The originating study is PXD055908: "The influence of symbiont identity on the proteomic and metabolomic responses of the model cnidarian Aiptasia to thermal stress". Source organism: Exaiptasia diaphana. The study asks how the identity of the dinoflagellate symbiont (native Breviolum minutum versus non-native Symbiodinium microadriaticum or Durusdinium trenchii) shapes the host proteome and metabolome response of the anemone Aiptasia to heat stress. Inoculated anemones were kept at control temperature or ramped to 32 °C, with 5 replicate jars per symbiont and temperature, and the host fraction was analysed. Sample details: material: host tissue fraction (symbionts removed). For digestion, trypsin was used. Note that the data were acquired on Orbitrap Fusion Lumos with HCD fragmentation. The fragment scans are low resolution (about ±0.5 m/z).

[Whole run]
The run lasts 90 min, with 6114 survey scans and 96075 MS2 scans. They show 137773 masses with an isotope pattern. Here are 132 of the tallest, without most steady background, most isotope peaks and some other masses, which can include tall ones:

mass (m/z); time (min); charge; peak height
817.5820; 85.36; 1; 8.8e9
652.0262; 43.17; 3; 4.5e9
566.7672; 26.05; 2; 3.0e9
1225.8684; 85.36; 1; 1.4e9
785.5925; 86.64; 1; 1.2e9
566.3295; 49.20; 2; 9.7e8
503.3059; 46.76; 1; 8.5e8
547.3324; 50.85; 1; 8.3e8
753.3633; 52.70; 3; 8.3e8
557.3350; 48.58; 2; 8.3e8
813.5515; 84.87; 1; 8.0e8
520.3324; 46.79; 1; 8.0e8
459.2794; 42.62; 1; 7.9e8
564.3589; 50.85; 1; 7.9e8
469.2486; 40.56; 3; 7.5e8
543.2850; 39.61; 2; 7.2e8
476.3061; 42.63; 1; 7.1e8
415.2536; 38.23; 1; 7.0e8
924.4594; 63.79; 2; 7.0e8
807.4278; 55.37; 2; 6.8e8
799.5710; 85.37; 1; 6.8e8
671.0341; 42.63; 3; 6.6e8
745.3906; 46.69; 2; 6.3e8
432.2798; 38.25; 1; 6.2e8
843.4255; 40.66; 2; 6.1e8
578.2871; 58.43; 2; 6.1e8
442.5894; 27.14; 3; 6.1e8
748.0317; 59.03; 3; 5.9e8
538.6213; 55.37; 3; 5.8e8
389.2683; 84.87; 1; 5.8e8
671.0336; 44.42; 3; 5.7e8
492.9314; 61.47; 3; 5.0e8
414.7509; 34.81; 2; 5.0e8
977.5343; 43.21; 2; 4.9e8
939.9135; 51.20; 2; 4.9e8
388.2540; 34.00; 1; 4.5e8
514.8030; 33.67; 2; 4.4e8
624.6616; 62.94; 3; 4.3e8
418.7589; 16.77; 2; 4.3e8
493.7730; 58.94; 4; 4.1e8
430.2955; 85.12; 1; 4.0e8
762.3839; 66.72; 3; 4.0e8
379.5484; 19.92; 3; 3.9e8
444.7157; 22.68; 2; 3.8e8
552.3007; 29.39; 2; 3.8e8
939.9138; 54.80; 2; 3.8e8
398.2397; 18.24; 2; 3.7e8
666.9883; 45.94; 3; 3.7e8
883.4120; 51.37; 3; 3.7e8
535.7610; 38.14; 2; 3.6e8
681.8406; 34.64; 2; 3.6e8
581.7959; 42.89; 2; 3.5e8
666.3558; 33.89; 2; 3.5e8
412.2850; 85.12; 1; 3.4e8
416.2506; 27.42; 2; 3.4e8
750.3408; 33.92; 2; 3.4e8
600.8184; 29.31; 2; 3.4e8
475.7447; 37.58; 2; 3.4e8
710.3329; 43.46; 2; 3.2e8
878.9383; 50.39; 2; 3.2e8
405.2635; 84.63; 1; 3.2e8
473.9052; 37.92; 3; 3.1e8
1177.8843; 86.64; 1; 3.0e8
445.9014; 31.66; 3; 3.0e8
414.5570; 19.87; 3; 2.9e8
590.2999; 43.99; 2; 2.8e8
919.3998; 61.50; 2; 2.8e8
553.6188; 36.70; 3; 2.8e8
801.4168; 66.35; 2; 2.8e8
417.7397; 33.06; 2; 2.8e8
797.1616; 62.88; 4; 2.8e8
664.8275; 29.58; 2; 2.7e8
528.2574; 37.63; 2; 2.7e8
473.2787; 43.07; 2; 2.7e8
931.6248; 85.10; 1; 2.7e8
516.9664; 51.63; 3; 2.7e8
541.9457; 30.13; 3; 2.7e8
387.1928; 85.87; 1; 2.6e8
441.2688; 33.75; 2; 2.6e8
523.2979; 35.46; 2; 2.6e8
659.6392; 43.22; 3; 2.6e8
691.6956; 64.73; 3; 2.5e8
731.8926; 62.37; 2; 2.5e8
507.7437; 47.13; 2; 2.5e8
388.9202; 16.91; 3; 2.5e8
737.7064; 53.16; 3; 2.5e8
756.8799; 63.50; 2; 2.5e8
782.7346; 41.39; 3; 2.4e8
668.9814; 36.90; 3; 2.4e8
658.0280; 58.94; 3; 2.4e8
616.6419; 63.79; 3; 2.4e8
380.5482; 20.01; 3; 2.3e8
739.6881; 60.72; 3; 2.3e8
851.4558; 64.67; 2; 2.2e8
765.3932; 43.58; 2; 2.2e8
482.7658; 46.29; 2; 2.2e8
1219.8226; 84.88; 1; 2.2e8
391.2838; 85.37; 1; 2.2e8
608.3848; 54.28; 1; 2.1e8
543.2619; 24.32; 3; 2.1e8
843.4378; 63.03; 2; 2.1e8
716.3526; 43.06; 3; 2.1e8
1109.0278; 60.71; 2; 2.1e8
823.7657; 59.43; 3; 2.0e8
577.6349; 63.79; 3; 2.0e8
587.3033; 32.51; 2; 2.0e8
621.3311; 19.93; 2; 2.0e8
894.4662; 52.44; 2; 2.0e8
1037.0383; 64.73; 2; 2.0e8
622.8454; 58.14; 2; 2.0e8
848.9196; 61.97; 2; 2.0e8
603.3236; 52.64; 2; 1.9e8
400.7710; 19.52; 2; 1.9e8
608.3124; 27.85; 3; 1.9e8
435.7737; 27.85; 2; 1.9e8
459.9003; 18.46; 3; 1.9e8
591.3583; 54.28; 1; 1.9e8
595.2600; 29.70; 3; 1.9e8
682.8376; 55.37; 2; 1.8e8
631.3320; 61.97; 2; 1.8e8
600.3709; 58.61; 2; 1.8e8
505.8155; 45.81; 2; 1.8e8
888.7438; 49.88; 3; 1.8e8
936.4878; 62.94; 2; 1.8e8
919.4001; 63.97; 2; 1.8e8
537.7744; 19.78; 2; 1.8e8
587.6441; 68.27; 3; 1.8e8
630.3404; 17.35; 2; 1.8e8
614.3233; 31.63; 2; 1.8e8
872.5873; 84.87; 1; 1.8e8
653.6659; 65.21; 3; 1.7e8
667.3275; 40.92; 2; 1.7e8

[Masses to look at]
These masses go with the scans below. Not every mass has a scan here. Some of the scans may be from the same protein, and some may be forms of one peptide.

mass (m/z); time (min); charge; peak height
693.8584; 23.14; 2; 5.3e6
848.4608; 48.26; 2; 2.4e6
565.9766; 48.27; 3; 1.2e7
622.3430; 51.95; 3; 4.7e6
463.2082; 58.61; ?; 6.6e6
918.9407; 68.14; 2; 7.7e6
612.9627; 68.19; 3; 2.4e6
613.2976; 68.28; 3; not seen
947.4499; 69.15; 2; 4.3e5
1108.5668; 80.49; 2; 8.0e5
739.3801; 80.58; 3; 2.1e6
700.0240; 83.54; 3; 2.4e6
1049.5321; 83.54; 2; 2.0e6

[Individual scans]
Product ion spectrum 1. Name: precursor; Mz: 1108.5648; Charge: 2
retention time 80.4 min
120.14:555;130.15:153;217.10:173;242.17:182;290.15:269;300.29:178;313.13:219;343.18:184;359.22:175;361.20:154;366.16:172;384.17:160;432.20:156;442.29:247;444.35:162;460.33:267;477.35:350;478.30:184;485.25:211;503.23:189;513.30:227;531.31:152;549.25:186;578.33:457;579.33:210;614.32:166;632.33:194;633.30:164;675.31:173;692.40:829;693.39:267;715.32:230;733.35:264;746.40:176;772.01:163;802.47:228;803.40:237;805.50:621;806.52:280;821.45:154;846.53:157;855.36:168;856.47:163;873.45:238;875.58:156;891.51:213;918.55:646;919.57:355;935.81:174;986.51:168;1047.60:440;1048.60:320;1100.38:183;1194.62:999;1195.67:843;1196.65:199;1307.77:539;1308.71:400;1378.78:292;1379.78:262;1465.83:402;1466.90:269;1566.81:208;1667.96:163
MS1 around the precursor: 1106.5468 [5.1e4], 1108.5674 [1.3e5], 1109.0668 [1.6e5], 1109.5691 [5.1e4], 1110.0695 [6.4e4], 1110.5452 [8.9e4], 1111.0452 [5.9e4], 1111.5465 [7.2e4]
Assignment: AAFSTATTSAIFELLNTC(+57.02)GIK
Probability: 0.99
Next best: none found
Source protein: PurE domain-containing protein (A0A913XJA6)
Fragment assignments: 477.35 y4 | 578.33 y5 +T | 692.40 y6 +N | 805.50 y7 +L | 918.55 y8 +L | 1047.60 y9 +E | 1194.62 y10 +F | 1307.77 y11 +I | 1378.78 y12 +A | 1465.83 y13 +S | 1566.81 y14 +T | 1667.96 y15 +T | 290.15 b3 +AAF | 478.30 b5 +ST | 549.25 b6 +A | 130.15 y1-NH3 | 242.17 y2-H2O | 300.29 y3-NH3 | 675.31 y6-NH3 | 359.22 b4-H2O | 531.31 b6-H2O | 632.33 b7-H2O | 733.35 b8-H2O | 821.45 b9-NH3 | 891.51 b10-H2O | 460.33 b5-H2O or y4-NH3 | 120.14 Imm-F | 579.33 y5 isotope | 693.39 y6 isotope | 806.52 y7 isotope | 919.57 y8 isotope | 1048.60 y9 isotope | 1195.67 y10 isotope | 1308.71 y11 isotope | 1379.78 y12 isotope | 1466.90 y13 isotope

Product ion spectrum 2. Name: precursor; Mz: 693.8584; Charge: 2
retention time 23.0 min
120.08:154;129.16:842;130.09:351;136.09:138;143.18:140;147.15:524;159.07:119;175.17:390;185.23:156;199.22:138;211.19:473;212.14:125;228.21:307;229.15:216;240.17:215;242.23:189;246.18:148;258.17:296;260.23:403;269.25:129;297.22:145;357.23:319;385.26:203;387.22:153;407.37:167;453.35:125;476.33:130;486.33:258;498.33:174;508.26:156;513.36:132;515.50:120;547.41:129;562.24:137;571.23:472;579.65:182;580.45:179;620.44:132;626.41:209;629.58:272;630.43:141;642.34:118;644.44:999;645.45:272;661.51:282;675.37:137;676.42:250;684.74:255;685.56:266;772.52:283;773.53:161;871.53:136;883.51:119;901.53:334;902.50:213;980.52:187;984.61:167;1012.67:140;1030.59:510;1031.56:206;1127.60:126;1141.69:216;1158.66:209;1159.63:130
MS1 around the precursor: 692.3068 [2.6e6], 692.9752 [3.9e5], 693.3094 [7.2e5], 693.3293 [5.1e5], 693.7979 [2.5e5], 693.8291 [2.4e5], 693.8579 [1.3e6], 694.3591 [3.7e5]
Assignment: (+42.01)-SVQEEKPASELK
Probability: 0.99
Next best: none found
Source protein: PurE domain-containing protein (A0A913XJA6)
Fragment assignments: 147.15 y1 +K | 260.23 y2 +L | 476.33 y4 +SE | 547.41 y5 +A | 644.44 y6 +P | 772.52 y7 +K | 901.53 y8 +E | 1030.59 y9 +E | 1158.66 y10 +Q | 629.58 y11++ +V | 229.15 b2 +(+42.01)-SV | 357.23 b3 +Q | 486.33 b4 +E | 1127.60 b10 | 129.16 y1-H2O | 242.23 y2-H2O | 626.41 y6-H2O | 211.19 b2-H2O | 980.52 b9-H2O | 883.51 y8-H2O or a8 | 645.45 y6 isotope | 773.53 y7 isotope | 902.50 y8 isotope | 1031.56 y9 isotope | 1159.63 y10 isotope

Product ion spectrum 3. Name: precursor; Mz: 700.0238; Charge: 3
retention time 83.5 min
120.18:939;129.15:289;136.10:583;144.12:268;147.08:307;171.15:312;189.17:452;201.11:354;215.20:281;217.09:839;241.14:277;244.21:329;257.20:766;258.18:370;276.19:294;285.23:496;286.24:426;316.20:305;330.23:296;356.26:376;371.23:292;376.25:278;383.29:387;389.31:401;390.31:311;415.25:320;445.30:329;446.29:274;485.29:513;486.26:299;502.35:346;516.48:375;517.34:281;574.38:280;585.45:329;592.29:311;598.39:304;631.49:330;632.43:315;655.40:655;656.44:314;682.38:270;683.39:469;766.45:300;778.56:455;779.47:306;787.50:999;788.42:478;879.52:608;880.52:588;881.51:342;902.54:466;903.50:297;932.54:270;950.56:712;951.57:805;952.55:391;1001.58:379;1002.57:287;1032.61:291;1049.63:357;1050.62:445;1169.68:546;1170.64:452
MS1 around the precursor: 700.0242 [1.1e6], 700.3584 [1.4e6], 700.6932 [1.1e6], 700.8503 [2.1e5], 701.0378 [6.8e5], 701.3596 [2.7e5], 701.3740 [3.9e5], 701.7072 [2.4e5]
Assignment: SELDFIGDTAVATFEILEK
Probability: 0.99
Next best: none found
Source protein: PurE domain-containing protein (A0A913XJA6)
Fragment assignments: 147.08 y1 +K | 276.19 y2 +E | 389.31 y3 +L | 502.35 y4 +I | 631.49 y5 +E | 778.56 y6 +F | 879.52 y7 +T | 950.56 y8 +A | 1049.63 y9 +V | 217.09 b2 +SE | 330.23 b3 +L | 445.30 b4 +D | 592.29 b5 +F | 129.15 y1-H2O | 371.23 y3-H2O | 1032.61 y9-NH3 | 574.38 b5-H2O | 189.17 a2 | 932.54 y8-H2O or y17-H2O++ | 120.18 Imm-F

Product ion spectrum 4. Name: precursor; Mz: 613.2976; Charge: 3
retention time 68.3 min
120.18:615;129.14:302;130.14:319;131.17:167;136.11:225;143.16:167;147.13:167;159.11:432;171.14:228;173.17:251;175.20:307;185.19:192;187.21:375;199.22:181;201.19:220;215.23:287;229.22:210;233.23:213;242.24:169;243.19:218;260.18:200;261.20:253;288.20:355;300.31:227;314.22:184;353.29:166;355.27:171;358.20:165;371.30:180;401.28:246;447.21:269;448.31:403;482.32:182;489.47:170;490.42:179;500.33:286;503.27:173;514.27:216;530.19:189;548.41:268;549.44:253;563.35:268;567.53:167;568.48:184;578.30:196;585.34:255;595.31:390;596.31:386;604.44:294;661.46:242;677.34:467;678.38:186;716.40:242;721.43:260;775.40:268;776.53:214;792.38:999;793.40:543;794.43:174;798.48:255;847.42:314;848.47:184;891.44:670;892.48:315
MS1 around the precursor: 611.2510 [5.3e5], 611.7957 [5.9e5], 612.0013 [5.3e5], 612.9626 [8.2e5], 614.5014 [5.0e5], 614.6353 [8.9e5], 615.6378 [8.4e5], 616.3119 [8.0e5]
Assignment: TGEIFLADVVDNDSWR isolated at M+1
Probability: 0.99
Next best: none found
Source protein: PurE domain-containing protein (A0A913XJA6)
Fragment assignments: 175.20 y1 +R | 448.31 y3 +SW | 563.35 y4 +D | 677.34 y5 +N | 792.38 y6 +D | 891.44 y7 +V | 288.20 b3 +TGE | 401.28 b4 +I | 548.41 b5 +F | 661.46 b6 +L | 847.42 b8 +AD | 260.18 a3 | 775.40 y13++ or y6-NH3 | 120.18 Imm-F | 678.38 y5 isotope | 793.40 y6 isotope | 848.47 b8 isotope | 892.48 y7 isotope

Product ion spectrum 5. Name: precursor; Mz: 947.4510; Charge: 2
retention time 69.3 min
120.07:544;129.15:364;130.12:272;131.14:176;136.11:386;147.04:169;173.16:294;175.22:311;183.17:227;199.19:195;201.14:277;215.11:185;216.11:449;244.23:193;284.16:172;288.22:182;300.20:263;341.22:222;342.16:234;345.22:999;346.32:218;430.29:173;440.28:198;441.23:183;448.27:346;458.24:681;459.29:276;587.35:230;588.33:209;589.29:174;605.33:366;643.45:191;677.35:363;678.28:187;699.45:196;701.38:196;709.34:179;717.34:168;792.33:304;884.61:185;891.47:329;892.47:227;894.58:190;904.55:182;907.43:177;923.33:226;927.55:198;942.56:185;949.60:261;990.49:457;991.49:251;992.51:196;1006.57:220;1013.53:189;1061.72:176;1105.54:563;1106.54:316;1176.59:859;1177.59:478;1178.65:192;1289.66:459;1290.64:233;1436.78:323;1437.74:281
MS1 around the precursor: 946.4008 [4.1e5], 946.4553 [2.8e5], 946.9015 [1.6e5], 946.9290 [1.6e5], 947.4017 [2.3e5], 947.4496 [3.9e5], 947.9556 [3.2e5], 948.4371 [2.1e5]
Assignment: (+57.02)-TGEIFLADVVDNDSWR
Probability: 0.60
Next best: another sequence or form, probability 0.40
Source protein: PurE domain-containing protein (A0A913XJA6), if the peptide is right
Fragment assignments: 175.22 y1 +R | 448.27 y3 +SW | 677.35 y5 +ND | 792.33 y6 +D | 891.47 y7 +V | 990.49 y8 +V | 1105.54 y9 +D | 1176.59 y10 +A | 1289.66 y11 +L | 1436.78 y12 +F | 216.11 b2 +(+57.02)-TG | 345.22 b3 +E | 458.24 b4 +I | 605.33 b5 +F | 904.55 b8 +LAD | 440.28 b4-H2O | 587.35 b5-H2O | 701.38 b6-NH3 | 430.29 a4 or y3-H2O | 120.07 Imm-F | 459.29 b4 isotope | 678.28 y5 isotope | 892.47 y7 isotope | 991.49 y8 isotope | 1106.54 y9 isotope | 1177.59 y10 isotope | 1290.64 y11 isotope | 1437.74 y12 isotope

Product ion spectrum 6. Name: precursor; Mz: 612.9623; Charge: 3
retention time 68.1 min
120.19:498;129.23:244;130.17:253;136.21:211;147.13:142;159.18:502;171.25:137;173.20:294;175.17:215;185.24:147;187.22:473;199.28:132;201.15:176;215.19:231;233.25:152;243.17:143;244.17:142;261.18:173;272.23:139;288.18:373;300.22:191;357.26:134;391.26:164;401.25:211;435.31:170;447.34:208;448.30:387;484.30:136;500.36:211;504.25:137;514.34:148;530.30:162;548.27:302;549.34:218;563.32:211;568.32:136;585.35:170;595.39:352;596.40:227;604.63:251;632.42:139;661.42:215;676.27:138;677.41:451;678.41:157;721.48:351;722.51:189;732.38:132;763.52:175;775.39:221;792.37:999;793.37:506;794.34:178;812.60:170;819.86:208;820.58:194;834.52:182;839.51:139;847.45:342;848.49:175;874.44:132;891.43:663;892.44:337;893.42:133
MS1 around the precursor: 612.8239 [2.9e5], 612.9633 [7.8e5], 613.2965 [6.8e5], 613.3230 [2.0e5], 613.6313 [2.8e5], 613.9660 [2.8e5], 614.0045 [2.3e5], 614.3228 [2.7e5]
Assignment: TGEIFLADVVDNDSWR
Probability: 0.99
Next best: none found
Source protein: PurE domain-containing protein (A0A913XJA6)
Fragment assignments: 175.17 y1 +R | 448.30 y3 +SW | 563.32 y4 +D | 677.41 y5 +N | 792.37 y6 +D | 891.43 y7 +V | 288.18 b3 +TGE | 401.25 b4 +I | 548.27 b5 +F | 661.42 b6 +L | 732.38 b7 +A | 847.45 b8 +D | 874.44 y7-NH3 | 530.30 b5-H2O | 514.34 b10-H2O++ | 775.39 y6-NH3 or y13++ | 120.19 Imm-F | 678.41 y5 isotope | 793.37 y6 isotope | 848.49 b8 isotope | 892.44 y7 isotope

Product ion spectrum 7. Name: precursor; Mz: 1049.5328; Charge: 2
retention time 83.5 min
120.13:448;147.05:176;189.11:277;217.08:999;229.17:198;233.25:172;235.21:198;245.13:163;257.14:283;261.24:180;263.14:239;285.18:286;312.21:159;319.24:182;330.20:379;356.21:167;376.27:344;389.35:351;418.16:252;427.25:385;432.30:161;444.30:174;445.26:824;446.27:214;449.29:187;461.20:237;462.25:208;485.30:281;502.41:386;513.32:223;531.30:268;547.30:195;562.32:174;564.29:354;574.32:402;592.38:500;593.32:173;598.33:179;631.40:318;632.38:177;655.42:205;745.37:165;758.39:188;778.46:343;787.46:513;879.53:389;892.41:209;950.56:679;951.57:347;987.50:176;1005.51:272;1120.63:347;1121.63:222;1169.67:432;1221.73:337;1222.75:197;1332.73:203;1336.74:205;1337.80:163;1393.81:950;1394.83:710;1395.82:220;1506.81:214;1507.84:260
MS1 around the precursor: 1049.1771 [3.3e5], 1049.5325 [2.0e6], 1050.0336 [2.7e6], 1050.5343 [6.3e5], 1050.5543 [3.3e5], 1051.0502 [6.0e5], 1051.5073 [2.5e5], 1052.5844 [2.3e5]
The same neutral mass as scan 3, in a different charge state and at about the same time. The peaks in common include scan 3's b5, y1, y3, y4, y5, y6, y7 and y8.
Assignment: SELDFIGDTAVATFEILEK
Probability: 0.99
Next best: none found
Source protein: PurE domain-containing protein (A0A913XJA6)
Fragment assignments: 147.05 y1 +K | 389.35 y3 +LE | 502.41 y4 +I | 631.40 y5 +E | 778.46 y6 +F | 879.53 y7 +T | 950.56 y8 +A | 1120.63 y10 +AV | 1221.73 y11 +T | 1336.74 y12 +D | 1393.81 y13 +G | 1506.81 y14 +I | 217.08 b2 +SE | 330.20 b3 +L | 445.26 b4 +D | 592.38 b5 +F | 485.30 y4-NH3 | 312.21 b3-H2O | 427.25 b4-H2O | 574.32 b5-H2O | 189.11 a2 | 564.29 a5 | 120.13 Imm-F | 446.27 b4 isotope | 593.32 b5 isotope | 951.57 y8 isotope | 1121.63 y10 isotope | 1222.75 y11 isotope | 1337.80 y12 isotope | 1394.83 y13 isotope

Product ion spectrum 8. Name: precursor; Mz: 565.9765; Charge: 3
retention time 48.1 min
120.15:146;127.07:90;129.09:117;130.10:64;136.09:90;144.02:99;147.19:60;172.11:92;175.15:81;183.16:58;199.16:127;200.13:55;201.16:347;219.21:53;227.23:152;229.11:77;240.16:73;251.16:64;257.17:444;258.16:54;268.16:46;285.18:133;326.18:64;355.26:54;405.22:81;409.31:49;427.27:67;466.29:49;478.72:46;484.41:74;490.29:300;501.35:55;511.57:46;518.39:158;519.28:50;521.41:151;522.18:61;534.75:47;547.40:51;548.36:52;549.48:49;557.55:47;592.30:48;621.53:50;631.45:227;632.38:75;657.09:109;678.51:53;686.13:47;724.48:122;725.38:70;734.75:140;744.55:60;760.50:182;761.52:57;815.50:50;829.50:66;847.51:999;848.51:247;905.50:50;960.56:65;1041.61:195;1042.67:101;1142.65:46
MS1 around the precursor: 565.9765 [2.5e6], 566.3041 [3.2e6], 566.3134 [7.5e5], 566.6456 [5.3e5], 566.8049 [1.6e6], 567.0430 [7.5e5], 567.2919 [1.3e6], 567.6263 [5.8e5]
Assignment: DLPEVTPEALEQVKK
Probability: 0.99
Next best: none found
Source protein: PurE domain-containing protein (A0A913XJA6)
Fragment assignments: 147.19 y1 +K | 631.45 y5 | 744.55 y6 +L | 815.50 y7 +A | 1041.61 y9 +PE | 521.41 y9++ | 1142.65 y10 +T | 621.53 y11++ +V | 686.13 y12++ +E | 734.75 y13++ +P | 490.29 y13+++ | 229.11 b2 +DL | 326.18 b3 +P | 129.09 y1-H2O | 257.17 y2-H2O | 201.16 a2 | 632.38 y5 isotope | 1042.67 y9 isotope

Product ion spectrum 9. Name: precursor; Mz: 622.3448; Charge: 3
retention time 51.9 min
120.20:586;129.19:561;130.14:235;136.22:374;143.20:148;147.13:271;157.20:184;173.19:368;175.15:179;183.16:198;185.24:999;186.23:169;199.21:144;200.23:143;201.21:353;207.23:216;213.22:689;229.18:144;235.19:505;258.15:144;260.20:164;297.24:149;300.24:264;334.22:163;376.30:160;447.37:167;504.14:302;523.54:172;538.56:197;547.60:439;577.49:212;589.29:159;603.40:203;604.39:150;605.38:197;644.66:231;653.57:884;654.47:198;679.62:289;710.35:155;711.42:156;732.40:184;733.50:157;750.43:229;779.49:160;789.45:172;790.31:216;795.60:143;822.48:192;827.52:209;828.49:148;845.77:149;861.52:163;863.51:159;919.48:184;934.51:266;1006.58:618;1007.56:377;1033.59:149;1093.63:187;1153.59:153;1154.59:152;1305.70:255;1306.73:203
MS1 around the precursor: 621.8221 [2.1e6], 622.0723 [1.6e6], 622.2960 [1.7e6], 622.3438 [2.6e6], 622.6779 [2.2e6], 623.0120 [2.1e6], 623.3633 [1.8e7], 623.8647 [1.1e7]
Assignment: IVYALPDSPDANHVLLK
Probability: 0.99
Next best: none found
Source protein: PurE domain-containing protein (A0A913XJA6)
Fragment assignments: 147.13 y1 +K | 260.20 y2 +L | 1006.58 y9 | 504.14 y9++ | 1093.63 y10 +S | 547.60 y10++ | 1305.70 y12 +PD | 653.57 y12++ | 710.35 y13++ +L | 213.22 b2 +IV | 376.30 b3 +Y | 447.37 b4 +A | 129.19 y1-H2O | 185.24 a2 | 136.22 Imm-Y | 1007.56 y9 isotope | 1306.73 y12 isotope

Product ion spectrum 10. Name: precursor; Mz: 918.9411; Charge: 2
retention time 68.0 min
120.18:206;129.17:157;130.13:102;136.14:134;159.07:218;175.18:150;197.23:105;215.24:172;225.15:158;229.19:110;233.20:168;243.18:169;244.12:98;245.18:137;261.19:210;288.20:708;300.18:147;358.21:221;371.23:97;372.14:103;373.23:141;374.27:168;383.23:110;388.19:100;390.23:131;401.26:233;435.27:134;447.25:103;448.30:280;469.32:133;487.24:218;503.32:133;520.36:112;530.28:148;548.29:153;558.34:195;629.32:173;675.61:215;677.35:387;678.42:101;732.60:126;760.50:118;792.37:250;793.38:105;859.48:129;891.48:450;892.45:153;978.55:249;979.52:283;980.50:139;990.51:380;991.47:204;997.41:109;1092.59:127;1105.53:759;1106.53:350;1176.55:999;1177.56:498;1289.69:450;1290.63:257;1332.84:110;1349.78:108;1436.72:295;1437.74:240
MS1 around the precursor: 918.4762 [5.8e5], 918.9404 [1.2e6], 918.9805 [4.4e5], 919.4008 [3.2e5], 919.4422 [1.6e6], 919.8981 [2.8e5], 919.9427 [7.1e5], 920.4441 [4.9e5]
Same neutral mass as scan 6, at another charge and at about the same time. The peaks in common include that scan's b3, b4, b5, y1, y3, y5, y6 and y7.
Assignment: TGEIFLADVVDNDSWR
Probability: 0.99
Next best: none found
Source protein: PurE domain-containing protein (A0A913XJA6)
Fragment assignments: 175.18 y1 +R | 448.30 y3 +SW | 677.35 y5 +ND | 792.37 y6 +D | 891.48 y7 +V | 990.51 y8 +V | 1105.53 y9 +D | 1176.55 y10 +A | 1289.69 y11 +L | 1436.72 y12 +F | 288.20 b3 +TGE | 401.26 b4 +I | 548.29 b5 +F | 383.23 b4-H2O | 530.28 b5-H2O | 373.23 a4 | 520.36 a5 | 120.18 Imm-F | 678.42 y5 isotope | 793.38 y6 isotope | 892.45 y7 isotope | 991.47 y8 isotope | 1106.53 y9 isotope | 1177.56 y10 isotope | 1290.63 y11 isotope | 1437.74 y12 isotope

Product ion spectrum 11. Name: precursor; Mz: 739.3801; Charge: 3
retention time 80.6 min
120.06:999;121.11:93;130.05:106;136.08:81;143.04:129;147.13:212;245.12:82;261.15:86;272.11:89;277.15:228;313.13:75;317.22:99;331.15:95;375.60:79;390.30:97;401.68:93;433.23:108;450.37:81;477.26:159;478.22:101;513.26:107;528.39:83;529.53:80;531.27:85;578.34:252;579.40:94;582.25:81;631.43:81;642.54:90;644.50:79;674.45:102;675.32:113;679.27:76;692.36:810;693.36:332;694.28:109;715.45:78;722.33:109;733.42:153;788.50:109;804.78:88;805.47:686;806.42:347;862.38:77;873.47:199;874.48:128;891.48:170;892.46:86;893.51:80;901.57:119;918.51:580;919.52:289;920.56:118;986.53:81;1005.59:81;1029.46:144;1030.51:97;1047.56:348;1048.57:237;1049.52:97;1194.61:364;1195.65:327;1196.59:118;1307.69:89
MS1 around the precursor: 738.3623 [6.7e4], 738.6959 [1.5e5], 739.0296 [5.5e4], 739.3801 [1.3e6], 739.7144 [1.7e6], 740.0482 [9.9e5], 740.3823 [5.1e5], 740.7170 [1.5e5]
Same neutral mass as scan 1, in a different charge state and at about the same time. Recurring here: that scan's y4, y5, y6, y7, y8, y9, y10 and y11.
Assignment: AAFSTATTSAIFELLNTC(+57.02)GIK
Probability: 0.99
Next best: none found
Source protein: PurE domain-containing protein (A0A913XJA6)
Fragment assignments: 147.13 y1 +K | 317.22 y3 +GI | 477.26 y4 +C(+57.02) | 578.34 y5 +T | 692.36 y6 +N | 805.47 y7 +L | 918.51 y8 +L | 1047.56 y9 +E | 1194.61 y10 +F | 1307.69 y11 +I | 143.04 b2 +AA | 130.05 y1-NH3 | 675.32 y6-NH3 | 272.11 b3-H2O | 531.27 b6-H2O | 120.06 Imm-F | 579.40 y5 isotope | 693.36 y6 isotope | 806.42 y7 isotope | 919.52 y8 isotope | 1048.57 y9 isotope | 1195.65 y10 isotope

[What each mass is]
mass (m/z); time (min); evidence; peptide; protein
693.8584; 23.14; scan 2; (+42.01)-SVQEEKPASELK; PurE domain-containing protein (A0A913XJA6)
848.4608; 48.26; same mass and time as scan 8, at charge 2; DLPEVTPEALEQVKK; PurE domain-containing protein (A0A913XJA6)
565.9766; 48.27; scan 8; DLPEVTPEALEQVKK; PurE domain-containing protein (A0A913XJA6)
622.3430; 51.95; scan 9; IVYALPDSPDANHVLLK; PurE domain-containing protein (A0A913XJA6)
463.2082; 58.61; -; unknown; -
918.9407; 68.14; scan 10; TGEIFLADVVDNDSWR; PurE domain-containing protein (A0A913XJA6)
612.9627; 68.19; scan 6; TGEIFLADVVDNDSWR; PurE domain-containing protein (A0A913XJA6)
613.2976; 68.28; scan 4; TGEIFLADVVDNDSWR isolated at M+1; PurE domain-containing protein (A0A913XJA6)
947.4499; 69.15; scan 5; (+57.02)-TGEIFLADVVDNDSWR (uncertain); PurE domain-containing protein (A0A913XJA6), if the peptide is right
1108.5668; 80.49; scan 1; AAFSTATTSAIFELLNTC(+57.02)GIK; PurE domain-containing protein (A0A913XJA6)
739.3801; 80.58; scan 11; AAFSTATTSAIFELLNTC(+57.02)GIK; PurE domain-containing protein (A0A913XJA6)
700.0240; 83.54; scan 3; SELDFIGDTAVATFEILEK; PurE domain-containing protein (A0A913XJA6)
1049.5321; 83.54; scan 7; SELDFIGDTAVATFEILEK; PurE domain-containing protein (A0A913XJA6)

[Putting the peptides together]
- Scans 1, 2, 3, 4, 6, 7, 8, 9, 10 and 11: 6 peptides of PurE domain-containing protein (A0A913XJA6). These scans cover residues 2-13, 25-41, 61-81, 169-187, 209-224 and 242-256 of its 430 residues. Scan 5 may belong here too.